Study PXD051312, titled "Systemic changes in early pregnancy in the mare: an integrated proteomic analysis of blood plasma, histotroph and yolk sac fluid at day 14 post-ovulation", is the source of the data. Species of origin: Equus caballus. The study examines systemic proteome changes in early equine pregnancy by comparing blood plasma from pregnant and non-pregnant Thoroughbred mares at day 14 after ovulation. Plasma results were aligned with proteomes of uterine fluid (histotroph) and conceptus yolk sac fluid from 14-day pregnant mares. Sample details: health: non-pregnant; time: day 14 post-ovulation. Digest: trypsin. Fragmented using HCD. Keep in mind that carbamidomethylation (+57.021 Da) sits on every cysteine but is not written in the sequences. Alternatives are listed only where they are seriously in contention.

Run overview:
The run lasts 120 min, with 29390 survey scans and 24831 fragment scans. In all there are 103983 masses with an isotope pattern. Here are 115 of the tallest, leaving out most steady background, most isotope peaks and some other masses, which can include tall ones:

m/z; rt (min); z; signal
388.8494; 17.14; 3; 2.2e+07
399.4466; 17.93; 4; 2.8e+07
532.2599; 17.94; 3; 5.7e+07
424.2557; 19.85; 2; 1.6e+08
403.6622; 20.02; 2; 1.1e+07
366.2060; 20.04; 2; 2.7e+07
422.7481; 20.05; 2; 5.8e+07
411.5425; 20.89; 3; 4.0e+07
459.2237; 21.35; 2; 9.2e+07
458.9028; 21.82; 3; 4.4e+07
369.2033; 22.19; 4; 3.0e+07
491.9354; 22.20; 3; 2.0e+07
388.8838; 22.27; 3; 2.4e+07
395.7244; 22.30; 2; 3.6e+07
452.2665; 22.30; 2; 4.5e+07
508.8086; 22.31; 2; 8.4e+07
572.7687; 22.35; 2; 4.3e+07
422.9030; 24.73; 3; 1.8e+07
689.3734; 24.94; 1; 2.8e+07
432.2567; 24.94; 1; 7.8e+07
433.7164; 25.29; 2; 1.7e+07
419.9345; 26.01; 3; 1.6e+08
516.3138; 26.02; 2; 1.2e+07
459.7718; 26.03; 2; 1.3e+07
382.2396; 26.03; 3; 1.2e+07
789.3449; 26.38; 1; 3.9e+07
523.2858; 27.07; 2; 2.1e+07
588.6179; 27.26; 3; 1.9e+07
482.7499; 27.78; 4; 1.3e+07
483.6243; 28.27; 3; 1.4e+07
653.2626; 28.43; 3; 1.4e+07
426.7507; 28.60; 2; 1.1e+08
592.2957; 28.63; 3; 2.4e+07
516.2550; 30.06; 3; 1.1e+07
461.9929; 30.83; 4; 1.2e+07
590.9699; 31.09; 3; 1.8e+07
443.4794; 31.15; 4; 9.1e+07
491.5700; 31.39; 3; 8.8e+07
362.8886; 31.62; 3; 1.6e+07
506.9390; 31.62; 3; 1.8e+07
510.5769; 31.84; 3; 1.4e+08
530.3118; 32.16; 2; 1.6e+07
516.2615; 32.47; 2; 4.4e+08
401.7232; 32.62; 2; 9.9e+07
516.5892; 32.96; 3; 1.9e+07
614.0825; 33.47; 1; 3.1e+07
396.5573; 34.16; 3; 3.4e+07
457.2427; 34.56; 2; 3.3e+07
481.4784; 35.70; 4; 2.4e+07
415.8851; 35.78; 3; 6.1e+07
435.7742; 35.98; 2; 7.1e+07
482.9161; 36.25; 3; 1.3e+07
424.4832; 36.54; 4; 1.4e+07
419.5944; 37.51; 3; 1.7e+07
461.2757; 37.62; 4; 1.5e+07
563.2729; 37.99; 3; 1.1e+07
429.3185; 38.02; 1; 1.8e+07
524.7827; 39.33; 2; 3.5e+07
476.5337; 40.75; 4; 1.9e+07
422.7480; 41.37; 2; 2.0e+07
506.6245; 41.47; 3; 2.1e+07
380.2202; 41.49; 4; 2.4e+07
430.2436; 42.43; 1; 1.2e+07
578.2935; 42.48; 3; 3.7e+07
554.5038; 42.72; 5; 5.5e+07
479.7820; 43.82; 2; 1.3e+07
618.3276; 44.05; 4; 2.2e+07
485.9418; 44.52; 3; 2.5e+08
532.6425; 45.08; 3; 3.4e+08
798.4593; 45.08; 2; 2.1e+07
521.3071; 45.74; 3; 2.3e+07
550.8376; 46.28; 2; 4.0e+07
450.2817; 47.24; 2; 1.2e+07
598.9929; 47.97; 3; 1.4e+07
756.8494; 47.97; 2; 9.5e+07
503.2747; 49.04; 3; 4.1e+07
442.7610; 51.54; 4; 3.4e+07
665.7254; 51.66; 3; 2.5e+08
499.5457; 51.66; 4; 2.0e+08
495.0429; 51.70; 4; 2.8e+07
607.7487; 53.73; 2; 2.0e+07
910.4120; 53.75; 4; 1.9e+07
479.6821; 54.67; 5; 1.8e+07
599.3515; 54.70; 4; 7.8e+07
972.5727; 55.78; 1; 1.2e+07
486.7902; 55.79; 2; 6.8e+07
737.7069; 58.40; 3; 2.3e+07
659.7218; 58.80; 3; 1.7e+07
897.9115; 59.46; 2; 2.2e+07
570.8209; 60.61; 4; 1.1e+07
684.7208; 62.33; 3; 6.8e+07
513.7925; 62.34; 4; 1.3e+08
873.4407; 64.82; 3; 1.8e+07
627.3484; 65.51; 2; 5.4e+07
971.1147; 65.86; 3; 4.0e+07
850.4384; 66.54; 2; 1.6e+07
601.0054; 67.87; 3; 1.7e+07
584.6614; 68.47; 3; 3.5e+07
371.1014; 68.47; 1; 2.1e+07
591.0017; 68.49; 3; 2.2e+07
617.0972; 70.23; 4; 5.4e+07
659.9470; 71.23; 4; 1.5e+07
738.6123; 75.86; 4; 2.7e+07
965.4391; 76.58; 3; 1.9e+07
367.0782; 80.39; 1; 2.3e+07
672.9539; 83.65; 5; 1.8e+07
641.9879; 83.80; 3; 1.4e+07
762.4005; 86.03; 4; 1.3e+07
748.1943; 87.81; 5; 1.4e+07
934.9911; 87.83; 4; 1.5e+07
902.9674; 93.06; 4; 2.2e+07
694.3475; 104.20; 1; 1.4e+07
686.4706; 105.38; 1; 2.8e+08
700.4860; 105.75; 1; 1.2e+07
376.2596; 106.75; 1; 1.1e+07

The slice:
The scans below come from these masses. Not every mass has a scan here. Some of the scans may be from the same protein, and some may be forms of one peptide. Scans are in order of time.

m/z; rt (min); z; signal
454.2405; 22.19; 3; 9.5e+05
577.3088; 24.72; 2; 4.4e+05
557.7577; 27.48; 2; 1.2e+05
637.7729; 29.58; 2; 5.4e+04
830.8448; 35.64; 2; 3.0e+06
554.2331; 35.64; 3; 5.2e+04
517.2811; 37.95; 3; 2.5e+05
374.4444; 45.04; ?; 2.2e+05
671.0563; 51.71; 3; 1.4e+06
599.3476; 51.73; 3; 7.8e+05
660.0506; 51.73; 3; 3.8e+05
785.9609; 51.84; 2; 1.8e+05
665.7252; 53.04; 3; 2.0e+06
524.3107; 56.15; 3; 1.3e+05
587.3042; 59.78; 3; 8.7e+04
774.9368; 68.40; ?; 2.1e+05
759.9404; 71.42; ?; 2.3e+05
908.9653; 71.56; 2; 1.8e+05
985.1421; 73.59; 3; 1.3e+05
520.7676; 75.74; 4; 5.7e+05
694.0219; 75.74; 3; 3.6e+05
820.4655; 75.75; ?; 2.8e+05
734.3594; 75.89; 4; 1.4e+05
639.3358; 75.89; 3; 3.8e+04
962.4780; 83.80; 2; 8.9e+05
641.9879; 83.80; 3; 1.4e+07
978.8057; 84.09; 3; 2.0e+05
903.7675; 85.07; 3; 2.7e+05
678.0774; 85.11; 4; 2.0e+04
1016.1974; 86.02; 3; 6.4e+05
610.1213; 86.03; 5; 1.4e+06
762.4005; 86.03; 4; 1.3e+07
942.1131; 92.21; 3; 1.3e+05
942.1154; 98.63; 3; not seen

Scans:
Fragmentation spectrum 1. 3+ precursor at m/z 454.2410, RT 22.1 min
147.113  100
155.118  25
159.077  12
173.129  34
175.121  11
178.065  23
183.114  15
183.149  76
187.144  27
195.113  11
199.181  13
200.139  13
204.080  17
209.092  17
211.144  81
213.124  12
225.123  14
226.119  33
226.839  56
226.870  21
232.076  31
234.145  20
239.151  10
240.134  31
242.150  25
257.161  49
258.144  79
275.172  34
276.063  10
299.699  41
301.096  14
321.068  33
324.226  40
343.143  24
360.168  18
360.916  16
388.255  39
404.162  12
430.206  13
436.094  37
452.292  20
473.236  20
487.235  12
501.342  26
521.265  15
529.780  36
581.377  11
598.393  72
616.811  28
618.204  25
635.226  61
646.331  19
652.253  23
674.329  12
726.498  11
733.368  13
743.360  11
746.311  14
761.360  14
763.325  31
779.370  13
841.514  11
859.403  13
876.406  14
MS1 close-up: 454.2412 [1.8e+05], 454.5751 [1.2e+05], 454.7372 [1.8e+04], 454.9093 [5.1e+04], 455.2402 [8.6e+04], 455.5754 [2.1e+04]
Assignments: 147.113 is y1 +K, 275.172 is y2 +Q, 388.255 is y3 +L, 501.342 is y4 +L, 598.393 is y5 +P, 299.699 is y5++, 726.498 is y6 +K, 841.514 is y7 +D, 616.811 is y10++ +ACC, 200.139 is b2 +KA, 360.168 is b3 +C, 635.226 is b5 +CD, 763.325 is b6 +K, 487.235 is b8++ +PL, 257.161 is y2-H2O, 258.144 is y2-NH3, 183.114 is b2-NH3, 343.143 is b3-NH3, 618.204 is b5-NH3, 324.226 is int. PLL, 404.162 is int. CDK, 436.094 is int. CCD
Peptide matches:
* KACCDKPLLQK, firm, 99%
Source protein: Albumin (ALB, P35747)

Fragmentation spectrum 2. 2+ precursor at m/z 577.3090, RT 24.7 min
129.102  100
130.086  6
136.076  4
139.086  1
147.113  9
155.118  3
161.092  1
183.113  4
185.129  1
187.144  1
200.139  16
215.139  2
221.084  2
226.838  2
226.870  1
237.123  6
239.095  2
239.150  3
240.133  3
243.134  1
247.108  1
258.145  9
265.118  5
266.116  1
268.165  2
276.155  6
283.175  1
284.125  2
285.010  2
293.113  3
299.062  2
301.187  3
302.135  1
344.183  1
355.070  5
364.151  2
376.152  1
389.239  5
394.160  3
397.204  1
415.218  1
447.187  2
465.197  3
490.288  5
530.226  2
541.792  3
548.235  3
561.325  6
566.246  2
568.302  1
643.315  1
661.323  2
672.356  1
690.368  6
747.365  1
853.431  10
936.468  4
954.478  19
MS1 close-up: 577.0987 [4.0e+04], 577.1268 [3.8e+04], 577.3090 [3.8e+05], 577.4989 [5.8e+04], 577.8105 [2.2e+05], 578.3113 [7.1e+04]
Assignments: 147.113 is y1 +K, 276.155 is y2 +E, 389.239 is y3 +L, 490.288 is y4 +T, 561.325 is y5 +A, 690.368 is y6 +E, 853.431 is y7 +Y, 954.478 is y8 +T, 541.792 is y9++ +K, 200.139 is b2 +AK, 301.187 is b3 +T, 129.102 is y1-H2O, 130.086 is y1-NH3, 258.145 is y2-H2O, 672.356 is y6-H2O, 936.468 is y8-H2O, 183.113 is b2-NH3, 283.175 is b3-H2O, 747.365 is b7-H2O, 568.302 is prec-H2O++, 284.125 is int. EAT-H2O, 302.135 is int. EAT, 344.183 is int. TLE, 364.151 is int. YEA, 376.152 is int. TYE-H2O, 394.160 is int. TYE, 415.218 is int. EATL, 465.197 is int. TYEA, 136.076 is Imm-Y
Peptide matches:
* AKTYEATLEK, firm, 99%
Source protein: Albumin (ALB, P35747)

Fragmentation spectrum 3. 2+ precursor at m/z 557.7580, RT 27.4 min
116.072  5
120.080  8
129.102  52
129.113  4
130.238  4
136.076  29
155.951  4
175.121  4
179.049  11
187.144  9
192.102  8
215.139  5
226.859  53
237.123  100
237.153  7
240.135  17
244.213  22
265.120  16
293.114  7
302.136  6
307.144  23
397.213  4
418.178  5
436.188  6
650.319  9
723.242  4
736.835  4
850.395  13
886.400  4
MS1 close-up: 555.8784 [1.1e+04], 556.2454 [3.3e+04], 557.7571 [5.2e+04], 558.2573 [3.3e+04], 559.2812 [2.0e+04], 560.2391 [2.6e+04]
Assignments: 179.049 is y1 +C, 307.144 is y2 +K, 436.188 is y3 +E, 650.319 is y5 +TL, 850.395 is y7 +EA, 265.120 is b2 +TY, 418.178 is y3-H2O, 237.123 is a2, 187.144 is int. TL-CO, 215.139 is int. TL, 293.114 is int. YE, 302.136 is int. EAT, 136.076 is Imm-Y
Peptide matches:
* TYEATLEKC, firm, 99%
Source protein: Albumin (ALB, P35747)

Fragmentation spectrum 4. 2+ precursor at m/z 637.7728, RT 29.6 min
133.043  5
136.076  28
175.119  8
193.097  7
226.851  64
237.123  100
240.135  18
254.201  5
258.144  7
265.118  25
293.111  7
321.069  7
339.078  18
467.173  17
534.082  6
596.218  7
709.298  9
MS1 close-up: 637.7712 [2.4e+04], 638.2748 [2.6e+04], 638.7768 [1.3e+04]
Against scan 3, this peptide measures about 160.03 Da heavier. The peaks in common include scan 3's b2. Shifted by that mass: scan 3's y1 to 339.078 (y2 here), y2 to 467.173 (y3 here), y3 to 596.218 (y4 here).
Assignments: 339.078 is y2 +CC, 467.173 is y3 +K, 596.218 is y4 +E, 709.298 is y5 +L, 265.118 is b2 +TY, 321.069 is y2-H2O, 237.123 is a2, 240.135 is int. EK-H2O, 258.144 is int. EK, 293.111 is int. YE, 133.043 is Imm-C(cam), 136.076 is Imm-Y
Peptide matches:
* TYEATLEKCC, firm, 99%
Source protein: Albumin (ALB, P35747)

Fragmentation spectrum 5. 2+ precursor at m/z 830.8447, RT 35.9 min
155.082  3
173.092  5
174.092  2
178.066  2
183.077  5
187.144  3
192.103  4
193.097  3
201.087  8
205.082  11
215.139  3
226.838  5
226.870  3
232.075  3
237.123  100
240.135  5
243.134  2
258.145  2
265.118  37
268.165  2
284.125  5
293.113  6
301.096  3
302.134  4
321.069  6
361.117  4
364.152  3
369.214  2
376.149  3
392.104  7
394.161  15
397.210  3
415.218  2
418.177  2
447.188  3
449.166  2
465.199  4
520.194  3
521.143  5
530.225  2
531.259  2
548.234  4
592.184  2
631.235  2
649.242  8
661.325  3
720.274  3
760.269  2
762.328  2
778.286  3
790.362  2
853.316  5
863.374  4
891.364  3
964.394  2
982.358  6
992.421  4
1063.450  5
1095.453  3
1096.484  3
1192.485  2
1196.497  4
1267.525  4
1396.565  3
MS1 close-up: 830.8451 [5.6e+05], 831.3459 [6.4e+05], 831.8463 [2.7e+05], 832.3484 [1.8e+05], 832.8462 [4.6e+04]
Against scan 4, the neutral mass is about 386.14 Da heavier. Recurring here: that scan's b2. Shifted by that mass: that scan's y3 to 853.316 (y7 here), y4 to 982.358 (y8 here), y5 to 1095.453 (y9 here).
Assignments: 205.082 is y2 +AD, 853.316 is y7, 982.358 is y8 +E, 1095.453 is y9 +L, 548.234 is y9++, 1196.497 is y10 +T, 1267.525 is y11 +A, 1396.565 is y12 +E, 265.118 is b2 +TY, 394.161 is b3 +E, 465.199 is b4 +A, 1096.484 is b9, 376.149 is b3-H2O, 447.188 is b4-H2O, 661.325 is b6-H2O, 790.362 is b7-H2O, 237.123 is a2, 155.082 is int. AT-H2O, 173.092 is int. AT, 183.077 is int. EA-H2O, 187.144 is int. TL-CO, 201.087 is int. EA, 215.139 is int. TL, 232.075 is int. CA, 240.135 is int. EK-H2O, 243.134 is int. LE, 258.145 is int. EK, 284.125 is int. EAT-H2O, 293.113 is int. YE, 302.134 is int. EAT, 321.069 is int. CC, 361.117 is int. CAE, 364.152 is int. YEA, 392.104 is int. CCA, 415.218 is int. EATL, 418.177 is int. EKC, 449.166 is int. KCC, 531.259 is int. LEKC
Peptide matches:
* TYEATLEKCCAEAD, firm, 99%
Source protein: Albumin (ALB, P35747)

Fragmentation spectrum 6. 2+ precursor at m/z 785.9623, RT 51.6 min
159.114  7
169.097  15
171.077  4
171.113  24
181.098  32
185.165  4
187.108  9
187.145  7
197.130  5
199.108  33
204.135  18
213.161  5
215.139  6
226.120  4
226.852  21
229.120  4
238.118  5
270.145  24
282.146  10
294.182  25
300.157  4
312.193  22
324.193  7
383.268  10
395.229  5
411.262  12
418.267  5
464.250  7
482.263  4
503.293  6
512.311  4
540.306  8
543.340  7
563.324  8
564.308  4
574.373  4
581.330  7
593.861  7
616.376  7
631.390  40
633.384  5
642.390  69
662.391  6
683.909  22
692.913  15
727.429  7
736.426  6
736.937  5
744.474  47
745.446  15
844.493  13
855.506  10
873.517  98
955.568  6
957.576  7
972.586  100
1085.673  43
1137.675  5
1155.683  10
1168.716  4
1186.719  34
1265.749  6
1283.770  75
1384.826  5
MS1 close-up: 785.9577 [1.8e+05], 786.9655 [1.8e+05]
Assignments: 204.135 is y2 +GK, 418.267 is y4 +TL, 574.373 is y5 +R, 631.390 is y6 +G, 744.474 is y7 +I, 873.517 is y8 +E, 972.586 is y9 +V, 1085.673 is y10 +L, 543.340 is y10++, 1186.719 is y11 +T, 593.861 is y11++, 1283.770 is y12 +P, 642.390 is y12++, 1384.826 is y13 +T, 692.913 is y13++, 736.426 is y14++ +S, 187.108 is b2 +VS, 855.506 is y8-H2O, 955.568 is y9-NH3, 1168.716 is y11-H2O, 633.384 is y12-H2O++, 683.909 is y13-H2O++, 727.429 is y14-H2O++, 169.097 is b2-H2O, 270.145 is b3-H2O, 581.330 is b6-H2O, 159.114 is a2, 171.113 is int. IG, 181.098 is int. TP-H2O, 185.165 is int. LV-CO, 187.145 is int. TL-CO, 197.130 is int. TL-H2O, 199.108 is int. TP, 213.161 is int. LV, 215.139 is int. TL, 229.120 is int. VE, 282.146 is int. TPT-H2O, 294.182 is int. PTL-H2O, 300.157 is int. TPT, 312.193 is int. PTL, 411.262 is int. PTLV, 540.306 is int. PTLVE
Peptide matches:
* VSTPTLVEIGRTLGK, firm, 99%
Source protein: Albumin (ALB, P35747)

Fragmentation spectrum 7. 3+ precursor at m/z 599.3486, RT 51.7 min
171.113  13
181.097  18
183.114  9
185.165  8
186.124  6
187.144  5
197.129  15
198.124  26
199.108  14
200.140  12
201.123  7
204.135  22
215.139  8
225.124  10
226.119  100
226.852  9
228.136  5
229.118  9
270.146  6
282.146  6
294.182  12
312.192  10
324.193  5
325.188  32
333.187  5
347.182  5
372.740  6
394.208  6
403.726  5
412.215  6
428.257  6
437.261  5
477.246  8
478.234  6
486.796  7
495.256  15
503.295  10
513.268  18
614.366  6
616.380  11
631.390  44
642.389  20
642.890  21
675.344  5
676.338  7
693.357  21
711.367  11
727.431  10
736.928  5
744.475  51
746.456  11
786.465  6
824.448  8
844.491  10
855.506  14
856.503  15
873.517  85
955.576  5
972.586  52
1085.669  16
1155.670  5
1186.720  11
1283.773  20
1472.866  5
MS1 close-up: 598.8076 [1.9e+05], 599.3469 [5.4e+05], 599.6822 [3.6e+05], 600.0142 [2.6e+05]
Relative to scan 6, this peptide measures about 225.11 Da heavier. Shared peaks include that scan's y6, y7, y8, y9, y10, y11, y12 and y12++. Moved by the same mass: that scan's b2 to 412.215 (b4 here).
Assignments: 204.135 is y2 +GK, 631.390 is y6, 744.475 is y7 +I, 372.740 is y7++, 873.517 is y8 +E, 437.261 is y8++, 972.586 is y9 +V, 486.796 is y9++, 1085.669 is y10 +L, 1186.720 is y11 +T, 1283.773 is y12 +P, 642.389 is y12++, 226.119 is b2 +PQ, 325.188 is b3 +V, 412.215 is b4 +S, 513.268 is b5 +T, 711.367 is b7 +PT, 824.448 is b8 +L, 186.124 is y2-H2O, 201.123 is y4-NH3++, 614.366 is y6-NH3, 855.506 is y8-H2O, 428.257 is y8-H2O++, 394.208 is b4-H2O, 495.256 is b5-H2O, 693.357 is b7-H2O, 198.124 is a2, 171.113 is int. IG, 181.097 is int. TP-H2O, 187.144 is int. TL-CO, 197.129 is int. TL-H2O, 199.108 is int. TP, 200.140 is int. QV-CO, 215.139 is int. TL, 228.136 is int. QV, 229.118 is int. VE, 294.182 is int. PTL-H2O, 312.192 is int. PTL, 642.890 is y12++ iso1, 856.503 is y8-H2O iso1
Peptide matches:
* PQVSTPTLVEIGRTLGK, firm, 99%
Source protein: Albumin (ALB, P35747)

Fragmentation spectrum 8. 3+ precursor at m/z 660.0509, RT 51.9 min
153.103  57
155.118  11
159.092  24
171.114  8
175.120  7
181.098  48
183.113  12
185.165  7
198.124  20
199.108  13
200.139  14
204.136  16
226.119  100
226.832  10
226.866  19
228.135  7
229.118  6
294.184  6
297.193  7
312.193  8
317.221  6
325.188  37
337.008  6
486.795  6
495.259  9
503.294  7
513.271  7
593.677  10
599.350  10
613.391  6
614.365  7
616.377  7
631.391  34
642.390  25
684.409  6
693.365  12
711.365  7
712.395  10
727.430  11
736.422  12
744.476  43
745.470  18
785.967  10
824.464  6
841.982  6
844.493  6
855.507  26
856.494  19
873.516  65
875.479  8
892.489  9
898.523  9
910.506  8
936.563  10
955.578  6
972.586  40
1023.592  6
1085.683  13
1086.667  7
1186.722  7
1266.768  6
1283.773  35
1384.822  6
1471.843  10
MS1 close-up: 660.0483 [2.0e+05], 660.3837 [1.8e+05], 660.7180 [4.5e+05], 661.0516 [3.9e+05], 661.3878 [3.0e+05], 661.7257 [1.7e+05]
Compared with scan 7, the neutral mass is about 182.11 Da heavier. The two peak together, so the shorter may have broken off the longer in the ion source. Shared peaks include that scan's y7, y8, y9, y9++, y10, y11, y12 and y12++.
Assignments: 204.136 is y2 +GK, 317.221 is y3 +L, 631.391 is y6 +GRT, 744.476 is y7 +I, 873.516 is y8 +E, 972.586 is y9 +V, 486.795 is y9++, 1085.683 is y10 +L, 1186.722 is y11 +T, 1283.773 is y12 +P, 642.390 is y12++, 1384.822 is y13 +T, 1471.843 is y14 +S, 736.422 is y14++, 785.967 is y15++ +V, 593.677 is y17+++ +PQ[-17.0265], 200.139 is b2 +KA, 297.193 is b3 +P, 614.365 is y6-NH3, 855.507 is y8-H2O, 856.494 is y8-NH3, 684.409 is y13-NH3++, 727.430 is y14-H2O++, 183.113 is b2-NH3, 875.479 is b9-H2O, 171.114 is int. IG, 181.098 is int. TP-H2O, 199.108 is int. TP, 229.118 is int. VE, 294.184 is int. PTL-H2O, 312.193 is int. PTL
Peptide matches:
* KAPQ[-17.0265]VSTPTLVEIGRTLGK, fair, 70%
Source protein: Albumin (ALB, P35747), if the peptide is right

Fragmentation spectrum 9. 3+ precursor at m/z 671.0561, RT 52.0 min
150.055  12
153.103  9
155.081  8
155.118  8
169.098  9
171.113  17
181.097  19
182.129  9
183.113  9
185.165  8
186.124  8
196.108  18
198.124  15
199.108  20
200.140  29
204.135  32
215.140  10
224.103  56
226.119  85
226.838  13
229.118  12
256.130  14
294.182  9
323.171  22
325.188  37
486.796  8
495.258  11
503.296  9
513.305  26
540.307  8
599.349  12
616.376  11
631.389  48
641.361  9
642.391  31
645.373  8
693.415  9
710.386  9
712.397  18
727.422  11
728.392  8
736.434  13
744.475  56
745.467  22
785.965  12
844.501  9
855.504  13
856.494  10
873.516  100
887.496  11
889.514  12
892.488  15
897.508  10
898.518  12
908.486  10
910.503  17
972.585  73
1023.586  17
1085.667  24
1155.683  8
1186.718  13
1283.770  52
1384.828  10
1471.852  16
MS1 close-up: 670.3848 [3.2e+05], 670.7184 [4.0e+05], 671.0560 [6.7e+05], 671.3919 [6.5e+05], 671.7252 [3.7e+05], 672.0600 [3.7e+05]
Relative to scan 7, the neutral mass is about 215.12 Da heavier. Shared peaks include that scan's y7, y8, y9, y9++, y10, y11, y12 and y12++. Moved by the same mass: scan 7's b5 to 728.392 (b7 here).
Assignments: 204.135 is y2 +GK, 631.389 is y6, 744.475 is y7 +I, 873.516 is y8 +E, 972.585 is y9 +V, 486.796 is y9++, 1085.667 is y10 +L, 1186.718 is y11 +T, 1283.770 is y12 +P, 642.391 is y12++, 1384.828 is y13 +T, 1471.852 is y14 +S, 736.434 is y14++, 785.965 is y15++ +V, 200.140 is b2 +KA, 728.392 is b7, 186.124 is y2-H2O, 855.504 is y8-H2O, 856.494 is y8-NH3, 727.422 is y14-H2O++, 897.508 is y17-H2O++, 182.129 is b2-H2O, 183.113 is b2-NH3, 710.386 is b7-H2O, 908.486 is b9-H2O, 171.113 is int. IG, 181.097 is int. TP-H2O, 199.108 is int. TP, 215.140 is int. TL, 229.118 is int. VE, 540.307 is int. PTLVE
Peptide matches:
* KAP[+15.9949]QVSTPTLVEIGRTLGK, fair, 70%
Source protein: Albumin (ALB, P35747), if the peptide is right

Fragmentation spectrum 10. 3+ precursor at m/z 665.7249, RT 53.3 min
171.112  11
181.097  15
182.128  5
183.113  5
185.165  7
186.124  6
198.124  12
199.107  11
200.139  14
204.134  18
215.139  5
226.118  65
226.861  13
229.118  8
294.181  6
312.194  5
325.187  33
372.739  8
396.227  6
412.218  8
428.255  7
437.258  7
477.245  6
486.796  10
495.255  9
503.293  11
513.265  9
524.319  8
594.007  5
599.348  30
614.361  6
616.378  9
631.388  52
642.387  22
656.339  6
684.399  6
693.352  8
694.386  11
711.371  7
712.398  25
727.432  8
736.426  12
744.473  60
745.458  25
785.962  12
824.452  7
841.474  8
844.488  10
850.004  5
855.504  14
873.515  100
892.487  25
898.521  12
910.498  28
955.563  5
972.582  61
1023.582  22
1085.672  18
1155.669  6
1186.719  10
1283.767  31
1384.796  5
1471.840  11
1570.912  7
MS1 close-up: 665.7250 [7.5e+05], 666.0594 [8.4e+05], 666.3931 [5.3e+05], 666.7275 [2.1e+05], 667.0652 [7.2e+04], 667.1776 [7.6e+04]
Against scan 7, this peptide measures about 199.13 Da heavier. Recurring here: that scan's y8, y8++, y9, y9++, y10, y11, y12 and y12++. Shifted by that mass: that scan's b3 to 524.319 (b5 here), b5 to 712.398 (b7 here), b7 to 910.498 (b9 here), b8 to 1023.582 (b10 here).
Assignments: 204.134 is y2 +GK, 631.388 is y6, 744.473 is y7 +I, 372.739 is y7++, 873.515 is y8 +E, 437.258 is y8++, 972.582 is y9 +V, 486.796 is y9++, 1085.672 is y10 +L, 1186.719 is y11 +T, 1283.767 is y12 +P, 642.387 is y12++, 1471.840 is y14 +ST, 736.426 is y14++, 1570.912 is y15 +V, 785.962 is y15++, 898.521 is y17++ +PQ, 599.348 is y17+++, 200.139 is b2 +KA, 524.319 is b5 +PQV, 712.398 is b7 +ST, 910.498 is b9 +PT, 1023.582 is b10 +L, 186.124 is y2-H2O, 614.361 is y6-NH3, 855.504 is y8-H2O, 428.255 is y8-H2O++, 955.563 is y9-NH3, 684.399 is y13-NH3++, 841.474 is y16-NH3++, 182.128 is b2-H2O, 183.113 is b2-NH3, 694.386 is b7-H2O, 396.227 is b8-H2O++, 892.487 is b9-H2O, 503.293 is b10-H2O++, 171.112 is int. IG, 181.097 is int. TP-H2O, 198.124 is int. PQ-CO, 199.107 is int. TP, 215.139 is int. TL, 226.118 is int. PQ, 229.118 is int. VE, 294.181 is int. PTL-H2O, 312.194 is int. PTL, 325.187 is int. PQV, 412.218 is int. PQVS, 513.265 is int. PQVST
Peptide matches:
* KAPQVSTPTLVEIGRTLGK, firm, 99%
Source protein: Albumin (ALB, P35747)

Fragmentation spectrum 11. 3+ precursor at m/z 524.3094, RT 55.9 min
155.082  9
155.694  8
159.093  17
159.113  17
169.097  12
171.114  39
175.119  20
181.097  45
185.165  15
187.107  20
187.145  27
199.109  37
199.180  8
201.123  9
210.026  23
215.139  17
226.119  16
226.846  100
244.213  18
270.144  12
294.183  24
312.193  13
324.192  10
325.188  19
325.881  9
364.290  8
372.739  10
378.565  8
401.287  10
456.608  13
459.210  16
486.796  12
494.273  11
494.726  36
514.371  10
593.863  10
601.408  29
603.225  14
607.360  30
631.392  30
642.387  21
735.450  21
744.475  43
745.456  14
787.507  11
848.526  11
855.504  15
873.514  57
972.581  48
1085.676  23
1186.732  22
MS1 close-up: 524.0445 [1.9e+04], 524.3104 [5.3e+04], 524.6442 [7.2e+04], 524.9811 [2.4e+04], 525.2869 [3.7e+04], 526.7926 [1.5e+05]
The same neutral mass as scan 6, at another charge, but 4 min later. Recurring here: scan 6's y6, y7, y8, y9, y10, y11, y11++ and y12++.
Assignments: 159.113 is y3++ +LGK, 631.392 is y6 +GRT, 744.475 is y7 +I, 372.739 is y7++, 873.514 is y8 +E, 972.581 is y9 +V, 486.796 is y9++, 1085.676 is y10 +L, 1186.732 is y11 +T, 593.863 is y11++, 642.387 is y12++ +P, 187.107 is b2 +VS, 201.123 is y4-NH3++, 855.504 is y8-H2O, 169.097 is b2-H2O, 270.144 is b3-H2O, 294.183 is int. PTL-H2O, 312.193 is int. PTL
Peptide matches:
* VSTPTLVEIGRTLGK, firm, 99%
Source protein: Albumin (ALB, P35747)

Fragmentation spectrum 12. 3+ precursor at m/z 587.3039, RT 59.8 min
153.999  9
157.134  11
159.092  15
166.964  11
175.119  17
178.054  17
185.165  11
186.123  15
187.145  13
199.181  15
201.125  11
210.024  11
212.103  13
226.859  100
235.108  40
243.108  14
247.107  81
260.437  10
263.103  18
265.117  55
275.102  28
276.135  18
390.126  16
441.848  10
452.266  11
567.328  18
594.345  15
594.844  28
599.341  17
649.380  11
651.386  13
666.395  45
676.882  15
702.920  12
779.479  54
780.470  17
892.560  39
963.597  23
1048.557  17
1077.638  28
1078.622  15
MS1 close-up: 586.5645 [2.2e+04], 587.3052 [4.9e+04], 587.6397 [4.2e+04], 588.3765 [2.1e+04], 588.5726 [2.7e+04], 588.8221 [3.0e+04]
Assignments: 567.328 is y4, 666.395 is y5 +V, 779.479 is y6 +I, 892.560 is y7 +L, 963.597 is y8 +A, 1077.638 is y9 +N, 676.882 is y11++ +FQ, 594.345 is y10-H2O++, 594.844 is y10-NH3++, 275.102 is b2-H2O, 390.126 is b3-H2O, 265.117 is a2
Peptide matches:
* EYDFQNALIVRYTK, firm, 99%
Source protein: Albumin (ALB, P35747)

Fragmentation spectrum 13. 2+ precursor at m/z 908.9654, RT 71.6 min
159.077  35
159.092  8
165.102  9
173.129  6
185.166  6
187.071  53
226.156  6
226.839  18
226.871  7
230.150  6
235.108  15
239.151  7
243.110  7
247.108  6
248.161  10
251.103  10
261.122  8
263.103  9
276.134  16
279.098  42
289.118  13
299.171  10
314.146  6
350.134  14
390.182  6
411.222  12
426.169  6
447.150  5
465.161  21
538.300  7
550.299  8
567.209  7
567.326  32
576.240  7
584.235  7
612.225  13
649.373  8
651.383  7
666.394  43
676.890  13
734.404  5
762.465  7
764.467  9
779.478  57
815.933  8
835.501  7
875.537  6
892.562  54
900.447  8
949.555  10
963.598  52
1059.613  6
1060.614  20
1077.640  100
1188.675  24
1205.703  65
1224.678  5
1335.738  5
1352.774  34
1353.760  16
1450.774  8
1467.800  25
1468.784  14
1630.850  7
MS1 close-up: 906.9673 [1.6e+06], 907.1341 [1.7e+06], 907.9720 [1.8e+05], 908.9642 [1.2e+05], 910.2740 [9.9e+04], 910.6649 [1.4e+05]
Against scan 12, this peptide measures about 57.03 Da heavier. Recurring here: scan 12's y4, y5, y6, y7, y8, y9 and y11++.
Assignments: 248.161 is y2 +TK, 411.222 is y3 +Y, 567.326 is y4 +R, 666.394 is y5 +V, 779.478 is y6 +I, 892.562 is y7 +L, 963.598 is y8 +A, 1077.640 is y9 +N, 1205.703 is y10 +Q, 1352.774 is y11 +F, 676.890 is y11++, 1467.800 is y12 +D, 734.404 is y12++, 1630.850 is y13 +Y, 815.933 is y13++, 187.071 is b2 +GE, 350.134 is b3 +Y, 465.161 is b4 +D, 612.225 is b5 +F, 230.150 is y2-H2O, 550.299 is y4-NH3, 649.373 is y5-NH3, 875.537 is y7-NH3, 1060.614 is y9-NH3, 1188.675 is y10-NH3, 1335.738 is y11-NH3, 1450.774 is y12-NH3, 447.150 is b4-H2O, 159.077 is a2, 584.235 is a5, 900.447 is prec-NH3++, 235.108 is int. DF-CO, 243.110 is int. QN, 251.103 is int. YD-CO, 263.103 is int. DF, 276.134 is int. FQ, 279.098 is int. YD, 299.171 is int. NAL, 314.146 is int. QNA, 426.169 is int. YDF
Peptide matches:
* GEYDFQNALIVRYTK, firm, 99%
Source protein: Albumin (ALB, P35747)

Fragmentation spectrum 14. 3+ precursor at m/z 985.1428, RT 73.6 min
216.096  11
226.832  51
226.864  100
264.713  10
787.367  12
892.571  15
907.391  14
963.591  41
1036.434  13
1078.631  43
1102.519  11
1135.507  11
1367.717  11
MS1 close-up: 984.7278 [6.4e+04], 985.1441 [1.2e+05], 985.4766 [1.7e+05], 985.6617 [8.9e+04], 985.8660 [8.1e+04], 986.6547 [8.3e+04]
Assignments: 892.571 is y7, 963.591 is y8 +A, 1078.631 is y9 +N[+0.9840], 907.391 is b7, 1036.434 is b8 +E, 1135.507 is b9 +V
Peptide matches:
* KNCDLFEEVGEYDFQN[+0.9840]ALIVRYTK picked at isotope +1, good, 90%
Source protein: Albumin (ALB, P35747)

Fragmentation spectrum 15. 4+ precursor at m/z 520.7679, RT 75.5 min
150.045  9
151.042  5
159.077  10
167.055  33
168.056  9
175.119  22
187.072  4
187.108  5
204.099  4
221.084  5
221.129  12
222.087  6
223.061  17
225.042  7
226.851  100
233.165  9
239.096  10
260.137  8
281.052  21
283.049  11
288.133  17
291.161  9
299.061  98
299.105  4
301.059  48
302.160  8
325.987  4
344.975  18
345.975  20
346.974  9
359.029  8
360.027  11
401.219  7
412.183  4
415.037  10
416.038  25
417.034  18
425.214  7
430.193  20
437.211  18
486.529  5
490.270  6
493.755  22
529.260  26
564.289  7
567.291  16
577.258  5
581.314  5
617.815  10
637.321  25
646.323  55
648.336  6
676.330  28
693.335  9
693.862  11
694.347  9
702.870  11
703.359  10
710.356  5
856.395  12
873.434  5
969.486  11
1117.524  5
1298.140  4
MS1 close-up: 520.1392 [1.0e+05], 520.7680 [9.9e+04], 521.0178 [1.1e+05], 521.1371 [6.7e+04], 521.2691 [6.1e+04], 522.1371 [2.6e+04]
Assignments: 175.119 is y1 +R, 581.314 is y4 +YSR, 291.161 is y4++, 710.356 is y5 +E, 873.434 is y6 +Y, 437.211 is y6++, 493.755 is y7++ +L, 567.291 is y8++ +F, 617.815 is y9++ +T, 646.323 is y10++ +G, 702.870 is y11++ +L, 187.072 is b2 +DA, 430.193 is b4 +KD, 529.260 is b5 +V, 676.330 is b6 +F, 564.289 is y4-NH3, 693.335 is y5-NH3, 856.395 is y6-NH3, 969.486 is y7-NH3, 637.321 is y10-H2O++, 693.862 is y11-H2O++, 694.347 is y11-NH3++, 412.183 is b4-H2O, 159.077 is a2, 648.336 is a6
Peptide matches:
* DAKDVFLGTFLYEYSRR, firm, 99%
Source protein: Albumin (ALB, P35747)

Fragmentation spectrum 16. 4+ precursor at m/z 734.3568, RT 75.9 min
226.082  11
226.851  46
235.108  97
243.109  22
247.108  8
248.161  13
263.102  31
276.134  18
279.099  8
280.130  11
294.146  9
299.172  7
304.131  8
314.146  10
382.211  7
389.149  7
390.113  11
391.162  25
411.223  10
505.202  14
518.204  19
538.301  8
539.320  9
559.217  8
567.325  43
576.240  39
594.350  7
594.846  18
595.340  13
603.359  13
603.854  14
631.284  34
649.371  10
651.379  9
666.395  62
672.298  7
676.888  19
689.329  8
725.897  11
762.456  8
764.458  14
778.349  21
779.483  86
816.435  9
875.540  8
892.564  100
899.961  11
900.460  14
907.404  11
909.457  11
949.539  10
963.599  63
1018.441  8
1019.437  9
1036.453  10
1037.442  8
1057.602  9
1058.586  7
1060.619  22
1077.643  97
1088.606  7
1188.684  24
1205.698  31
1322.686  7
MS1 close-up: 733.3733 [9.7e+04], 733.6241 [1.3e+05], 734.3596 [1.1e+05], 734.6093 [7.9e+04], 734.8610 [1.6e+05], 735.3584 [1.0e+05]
Assignments: none made
Peptide matches: unidentified

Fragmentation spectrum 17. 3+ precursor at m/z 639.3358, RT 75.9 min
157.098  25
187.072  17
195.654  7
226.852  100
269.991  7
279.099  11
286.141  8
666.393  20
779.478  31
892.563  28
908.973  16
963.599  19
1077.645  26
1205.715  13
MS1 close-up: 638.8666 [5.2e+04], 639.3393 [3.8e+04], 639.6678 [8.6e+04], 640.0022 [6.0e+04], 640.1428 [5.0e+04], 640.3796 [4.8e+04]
Relative to scan 13, the neutral mass is about 99.07 Da heavier. Recurring here: scan 13's y5, y6, y7, y8, y9 and y10. Moved by the same mass: that scan's b2 to 286.141 (b3 here).
Assignments: 666.393 is y5, 779.478 is y6 +I, 892.563 is y7 +L, 963.599 is y8 +A, 1077.645 is y9 +N, 1205.715 is y10 +Q, 908.973 is y15++, 157.098 is b2 +VG, 286.141 is b3 +E, 187.072 is int. GE, 279.099 is int. YD
Peptide matches:
* VGEYDFQNALIVRYTK, firm, 99%
Source protein: Albumin (ALB, P35747)

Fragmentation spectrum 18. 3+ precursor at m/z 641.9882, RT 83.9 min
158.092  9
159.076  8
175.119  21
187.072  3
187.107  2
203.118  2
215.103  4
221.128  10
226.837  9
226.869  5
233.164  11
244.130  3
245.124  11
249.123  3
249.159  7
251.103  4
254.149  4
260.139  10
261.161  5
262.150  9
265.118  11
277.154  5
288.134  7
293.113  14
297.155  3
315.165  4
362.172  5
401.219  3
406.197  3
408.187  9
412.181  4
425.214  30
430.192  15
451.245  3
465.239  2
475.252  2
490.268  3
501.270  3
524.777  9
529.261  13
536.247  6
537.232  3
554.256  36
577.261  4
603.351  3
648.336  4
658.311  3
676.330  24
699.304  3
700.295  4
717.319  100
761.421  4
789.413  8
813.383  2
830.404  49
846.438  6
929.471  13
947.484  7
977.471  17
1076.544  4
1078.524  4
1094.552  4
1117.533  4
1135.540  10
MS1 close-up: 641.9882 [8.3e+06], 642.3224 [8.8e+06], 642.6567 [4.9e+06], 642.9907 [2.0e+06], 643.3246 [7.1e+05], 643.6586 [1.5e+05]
Against scan 15, this peptide measures about 156.10 Da lighter. The peaks in common include scan 15's b2, b4, b5, b6 and y1. Moved by the same mass: that scan's y4 to 425.214 (y3 here), y5 to 554.256 (y4 here), y6 to 717.319 (y5 here).
Assignments: 175.119 is y1 +R, 262.150 is y2 +S, 425.214 is y3 +Y, 554.256 is y4 +E, 717.319 is y5 +Y, 830.404 is y6 +L, 977.471 is y7 +F, 1078.524 is y8 +T, 1135.540 is y9 +G, 187.072 is b2 +DA, 315.165 is b3 +K, 430.192 is b4 +D, 529.261 is b5 +V, 676.330 is b6 +F, 789.413 is b7 +L, 846.438 is b8 +G, 947.484 is b9 +T, 1094.552 is b10 +F, 158.092 is y1-NH3, 245.124 is y2-NH3, 408.187 is y3-NH3, 536.247 is y4-H2O, 537.232 is y4-NH3, 699.304 is y5-H2O, 700.295 is y5-NH3, 813.383 is y6-NH3, 1117.533 is y9-H2O, 297.155 is b3-H2O, 412.181 is b4-H2O, 929.471 is b9-H2O, 465.239 is b9-H2O++, 1076.544 is b10-H2O, 159.076 is a2, 501.270 is a5, 648.336 is a6, 761.421 is a7, 187.107 is int. DV-CO, 215.103 is int. DV, 221.128 is int. TF-CO, 233.164 is int. FL-CO, 244.130 is int. KD, 249.123 is int. TF, 249.159 is int. LY-CO, 251.103 is int. YS, 261.161 is int. FL, 265.118 is int. YE-CO, 277.154 is int. LY, 293.113 is int. YE, 362.172 is int. DVF, 406.197 is int. LYE, 475.252 is int. DVFL, 490.268 is int. KDVF
Peptide matches:
* DAKDVFLGTFLYEYSR, firm, 99%
Source protein: Albumin (ALB, P35747)

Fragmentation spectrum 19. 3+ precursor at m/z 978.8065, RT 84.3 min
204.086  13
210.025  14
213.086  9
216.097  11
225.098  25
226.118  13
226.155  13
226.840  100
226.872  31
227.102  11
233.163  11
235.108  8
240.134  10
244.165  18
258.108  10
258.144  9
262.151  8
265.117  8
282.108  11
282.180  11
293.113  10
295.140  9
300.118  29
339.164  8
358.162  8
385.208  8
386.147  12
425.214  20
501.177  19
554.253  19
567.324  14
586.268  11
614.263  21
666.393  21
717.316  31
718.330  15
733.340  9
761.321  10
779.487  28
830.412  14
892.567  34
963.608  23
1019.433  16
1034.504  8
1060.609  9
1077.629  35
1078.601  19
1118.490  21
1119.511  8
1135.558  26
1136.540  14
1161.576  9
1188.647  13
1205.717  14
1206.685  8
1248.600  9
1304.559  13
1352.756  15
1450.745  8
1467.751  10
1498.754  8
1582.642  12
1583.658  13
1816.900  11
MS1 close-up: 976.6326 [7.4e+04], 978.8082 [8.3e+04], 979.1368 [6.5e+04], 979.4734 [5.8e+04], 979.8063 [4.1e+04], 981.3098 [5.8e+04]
Compared with scan 17, the neutral mass is about 1018.41 Da heavier. The peaks in common include scan 17's y5, y6, y7, y8, y9 and y10. Moved by the same mass: that scan's b3 to 1304.559 (b11 here).
Assignments: 567.324 is y4, 666.393 is y5 +V, 779.487 is y6 +I, 892.567 is y7 +L, 963.608 is y8 +A, 1077.629 is y9 +N, 1205.717 is y10 +Q, 1352.756 is y11 +F, 1816.900 is y15, 226.118 is b2 +KN[-17.0265], 386.147 is b3 +C, 501.177 is b4 +D, 614.263 is b5 +L, 761.321 is b6 +F, 1019.433 is b8 +EE, 1118.490 is b9 +V, 1304.559 is b11 +GE, 1582.642 is b13 +YD, 1060.609 is y9-NH3, 1450.745 is y12-NH3, 586.268 is a5, 733.340 is a6, 358.162 is int. EEV, 1583.658 is b13 iso1
Peptide matches:
* KN[-17.0265]CDLFEEVGEYDFQNALIVRYTK, fair, 70%
Source protein: Albumin (ALB, P35747), if the peptide is right

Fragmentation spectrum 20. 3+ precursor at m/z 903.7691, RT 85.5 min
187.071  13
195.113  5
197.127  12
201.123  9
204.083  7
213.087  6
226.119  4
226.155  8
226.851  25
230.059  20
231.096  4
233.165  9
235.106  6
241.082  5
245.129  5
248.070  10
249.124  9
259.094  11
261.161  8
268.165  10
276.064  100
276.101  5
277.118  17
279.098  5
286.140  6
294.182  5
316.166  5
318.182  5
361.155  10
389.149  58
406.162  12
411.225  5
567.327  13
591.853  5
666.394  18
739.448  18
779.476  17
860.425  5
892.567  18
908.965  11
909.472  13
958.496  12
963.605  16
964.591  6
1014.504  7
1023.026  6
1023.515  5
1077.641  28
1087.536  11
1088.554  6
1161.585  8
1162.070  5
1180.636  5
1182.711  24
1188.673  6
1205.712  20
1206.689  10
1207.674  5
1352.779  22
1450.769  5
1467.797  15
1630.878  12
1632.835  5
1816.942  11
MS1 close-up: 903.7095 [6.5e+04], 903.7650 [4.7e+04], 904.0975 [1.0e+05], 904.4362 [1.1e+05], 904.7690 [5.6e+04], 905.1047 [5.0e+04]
Compared with scan 17, the neutral mass is about 793.30 Da heavier. Recurring here: scan 17's y5, y6, y7, y8, y9, y10 and y15++.
Assignments: 411.225 is y3 +YTK, 567.327 is y4 +R, 666.394 is y5 +V, 779.476 is y6 +I, 892.567 is y7 +L, 963.605 is y8 +A, 1077.641 is y9 +N, 1205.712 is y10 +Q, 1352.779 is y11 +F, 1467.797 is y12 +D, 1630.878 is y13 +Y, 1816.942 is y15 +GE, 908.965 is y15++, 958.496 is y16++ +V, 1023.026 is y17++ +E, 1087.536 is y18++ +E, 276.064 is b2 +CD, 389.149 is b3 +L, 1188.673 is y10-NH3, 1450.769 is y12-NH3, 1014.504 is y17-NH3++, 248.070 is a2, 361.155 is a3, 187.071 is int. GE, 231.096 is int. EE-CO, 233.165 is int. LF-CO, 241.082 is int. EE-H2O, 249.124 is int. FE-CO, 259.094 is int. EE, 261.161 is int. LF, 277.118 is int. FE, 279.098 is int. YD, 286.140 is int. EVG, 406.162 is int. FEE, 909.472 is y15++ iso1
Peptide matches:
* CDLFEEVGEYDFQNALIVRYTK, firm, 99%
Source protein: Albumin (ALB, P35747)

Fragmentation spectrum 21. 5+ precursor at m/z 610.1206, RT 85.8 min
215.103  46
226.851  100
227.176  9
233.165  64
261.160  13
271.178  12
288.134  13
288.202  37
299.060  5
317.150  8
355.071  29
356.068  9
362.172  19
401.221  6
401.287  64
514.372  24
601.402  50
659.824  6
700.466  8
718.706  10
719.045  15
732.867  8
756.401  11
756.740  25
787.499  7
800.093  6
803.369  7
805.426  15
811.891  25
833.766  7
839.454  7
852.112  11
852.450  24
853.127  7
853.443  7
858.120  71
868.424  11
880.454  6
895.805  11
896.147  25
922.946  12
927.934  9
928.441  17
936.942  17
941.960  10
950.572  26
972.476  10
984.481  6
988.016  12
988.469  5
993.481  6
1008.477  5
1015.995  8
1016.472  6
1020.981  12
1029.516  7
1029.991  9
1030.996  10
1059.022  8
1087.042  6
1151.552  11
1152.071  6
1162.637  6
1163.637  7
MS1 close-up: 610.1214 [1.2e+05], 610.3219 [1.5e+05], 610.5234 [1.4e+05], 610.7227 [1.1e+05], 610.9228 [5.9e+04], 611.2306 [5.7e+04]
Assignments: 288.202 is y2 +LR, 401.287 is y3 +L, 514.372 is y4 +L, 601.402 is y5 +S, 700.466 is y6 +V, 787.499 is y7 +S, 950.572 is y8 +Y, 1162.637 is y10 +PD, 718.706 is y17+++, 756.401 is y18+++ +L, 805.426 is y19+++ +F, 858.120 is y21+++ +GT, 895.805 is y22+++ +L, 215.103 is b2 +DV, 362.172 is b3 +F, 271.178 is y2-NH3, 719.045 is y17+++ iso1, 756.740 is y18+++ iso1, 896.147 is y22+++ iso1, 1163.637 is y10 iso1
Peptide matches:
* DVFLGTFLYEYSRRHPDYSVSLLLR, firm, 99%
Source protein: Albumin (ALB, P35747)

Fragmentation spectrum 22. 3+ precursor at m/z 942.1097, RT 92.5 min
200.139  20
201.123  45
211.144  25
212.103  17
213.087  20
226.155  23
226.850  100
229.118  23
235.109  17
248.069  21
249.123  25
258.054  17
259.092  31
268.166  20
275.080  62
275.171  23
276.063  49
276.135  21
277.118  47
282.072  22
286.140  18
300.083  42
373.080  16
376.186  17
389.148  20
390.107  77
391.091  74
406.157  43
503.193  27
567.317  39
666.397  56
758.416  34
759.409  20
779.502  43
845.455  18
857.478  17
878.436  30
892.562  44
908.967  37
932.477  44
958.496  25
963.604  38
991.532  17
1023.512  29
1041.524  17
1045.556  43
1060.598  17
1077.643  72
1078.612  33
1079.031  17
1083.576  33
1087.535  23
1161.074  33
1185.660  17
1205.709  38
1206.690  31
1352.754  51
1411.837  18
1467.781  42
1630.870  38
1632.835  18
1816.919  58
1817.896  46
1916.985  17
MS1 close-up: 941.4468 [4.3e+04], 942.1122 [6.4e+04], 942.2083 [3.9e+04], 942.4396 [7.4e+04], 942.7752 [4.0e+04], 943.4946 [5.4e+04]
Assignments: 567.317 is y4, 666.397 is y5 +V, 892.562 is y7 +LI, 963.604 is y8 +A, 1077.643 is y9 +N, 1205.709 is y10 +Q, 1352.754 is y11 +F, 1467.781 is y12 +D, 1630.870 is y13 +Y, 1816.919 is y15 +GE, 908.967 is y15++, 958.496 is y16++ +V, 1087.535 is y18++ +EE, 1161.074 is y19++ +F, 275.080 is b2 +NC, 390.107 is b3 +D, 503.193 is b4 +L, 1060.598 is y9-NH3, 1079.031 is y18-NH3++, 258.054 is b2-NH3, 373.080 is b3-NH3, 286.140 is int. EVG, 376.186 is int. DLF, 389.148 is int. CDL, 406.157 is int. FEE
Peptide matches:
* NCDLFEEVGEYDFQNALIVRYTK picked at isotope +1, good, 85%
Source protein: Albumin (ALB, P35747)

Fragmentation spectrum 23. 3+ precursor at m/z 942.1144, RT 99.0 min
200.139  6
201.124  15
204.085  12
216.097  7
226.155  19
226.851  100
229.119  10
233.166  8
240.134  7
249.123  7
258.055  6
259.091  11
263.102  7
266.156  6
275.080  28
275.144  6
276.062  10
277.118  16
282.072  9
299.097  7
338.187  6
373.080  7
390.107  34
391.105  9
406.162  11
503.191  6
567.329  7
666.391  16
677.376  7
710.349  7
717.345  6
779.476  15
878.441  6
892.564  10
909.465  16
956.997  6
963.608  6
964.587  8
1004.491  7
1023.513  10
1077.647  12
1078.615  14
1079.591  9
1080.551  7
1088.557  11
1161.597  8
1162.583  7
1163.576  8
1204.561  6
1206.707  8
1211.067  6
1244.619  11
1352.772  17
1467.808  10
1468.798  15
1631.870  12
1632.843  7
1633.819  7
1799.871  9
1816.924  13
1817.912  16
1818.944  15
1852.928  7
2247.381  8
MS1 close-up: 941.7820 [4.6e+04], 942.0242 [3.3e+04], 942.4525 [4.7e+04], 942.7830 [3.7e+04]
Compared with scan 20, the neutral mass is about 115.04 Da heavier. The peaks in common include that scan's y4, y5, y6, y7 and y8.
Assignments: 567.329 is y4, 666.391 is y5 +V, 779.476 is y6 +I, 892.564 is y7 +L, 963.608 is y8 +A, 1078.615 is y9 +N[+0.9840], 1206.707 is y10 +Q, 677.376 is y11++ +F, 1468.798 is y12 +D, 1631.870 is y13 +Y, 1817.912 is y15 +GE, 909.465 is y15++, 1023.513 is y17++ +EV, 275.080 is b2 +NC, 390.107 is b3 +D, 503.191 is b4 +L, 1799.871 is y15-H2O, 258.055 is b2-NH3, 373.080 is b3-NH3, 406.162 is int. FEE
Peptide matches:
* NCDLFEEVGEYDFQN[+0.9840]ALIVRYTK, tentative, 50%
* NCDLFEEVGEYDFQ[+0.9840]NALIVRYTK, speculative, 25%
* NCDLFEEVGEYDFQNALIVRYTK picked at isotope +1, speculative, 5%
Source protein: Albumin (ALB, P35747)

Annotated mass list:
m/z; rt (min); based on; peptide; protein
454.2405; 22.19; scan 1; KACCDKPLLQK; ALB
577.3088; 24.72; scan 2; AKTYEATLEK; ALB
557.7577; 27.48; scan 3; TYEATLEKC; ALB
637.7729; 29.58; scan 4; TYEATLEKCC; ALB
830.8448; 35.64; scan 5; TYEATLEKCCAEAD; ALB
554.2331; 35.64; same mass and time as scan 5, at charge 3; TYEATLEKCCAEAD; ALB
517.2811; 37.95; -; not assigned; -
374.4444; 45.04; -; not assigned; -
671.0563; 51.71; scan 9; KAP[+15.9949]QVSTPTLVEIGRTLGK (uncertain); ALB, if the peptide is right
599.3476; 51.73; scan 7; PQVSTPTLVEIGRTLGK; ALB
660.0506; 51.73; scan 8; KAPQ[-17.0265]VSTPTLVEIGRTLGK (uncertain); ALB, if the peptide is right
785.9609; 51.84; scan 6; VSTPTLVEIGRTLGK; ALB
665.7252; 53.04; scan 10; KAPQVSTPTLVEIGRTLGK; ALB
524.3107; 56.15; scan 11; VSTPTLVEIGRTLGK; ALB
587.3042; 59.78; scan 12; EYDFQNALIVRYTK; ALB
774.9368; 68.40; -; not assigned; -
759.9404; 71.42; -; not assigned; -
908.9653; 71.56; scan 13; GEYDFQNALIVRYTK; ALB
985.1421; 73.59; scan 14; KNCDLFEEVGEYDFQN[+0.9840]ALIVRYTK picked at isotope +1; ALB
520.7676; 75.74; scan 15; DAKDVFLGTFLYEYSRR; ALB
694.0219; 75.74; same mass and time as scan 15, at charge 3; DAKDVFLGTFLYEYSRR; ALB
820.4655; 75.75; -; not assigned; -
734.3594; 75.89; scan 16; not assigned; -
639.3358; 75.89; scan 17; VGEYDFQNALIVRYTK; ALB
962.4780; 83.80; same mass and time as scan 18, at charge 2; DAKDVFLGTFLYEYSR; ALB
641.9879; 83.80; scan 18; DAKDVFLGTFLYEYSR; ALB
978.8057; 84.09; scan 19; KN[-17.0265]CDLFEEVGEYDFQNALIVRYTK (uncertain); ALB, if the peptide is right
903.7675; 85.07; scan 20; CDLFEEVGEYDFQNALIVRYTK; ALB
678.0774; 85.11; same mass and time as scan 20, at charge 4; CDLFEEVGEYDFQNALIVRYTK; ALB
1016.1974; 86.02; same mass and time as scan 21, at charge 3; DVFLGTFLYEYSRRHPDYSVSLLLR; ALB
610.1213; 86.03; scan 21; DVFLGTFLYEYSRRHPDYSVSLLLR; ALB
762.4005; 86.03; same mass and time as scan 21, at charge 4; DVFLGTFLYEYSRRHPDYSVSLLLR; ALB
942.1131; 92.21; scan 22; NCDLFEEVGEYDFQNALIVRYTK picked at isotope +1; ALB
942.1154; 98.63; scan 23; NCDLFEEVGEYDFQN[+0.9840]ALIVRYTK (modification uncertain); ALB

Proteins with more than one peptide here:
- Scans 1, 2, 3, 4, 5, 6, 7, 10, 11, 12, 13, 14, 15, 17, 18, 20, 21, 22 and 23: 17 peptides of Albumin (ALB, P35747). These scans cover residues 299-309, 344-371, 373-388 and 413-455 of its 607 residues. Scans 8, 9 and 19 may belong here too.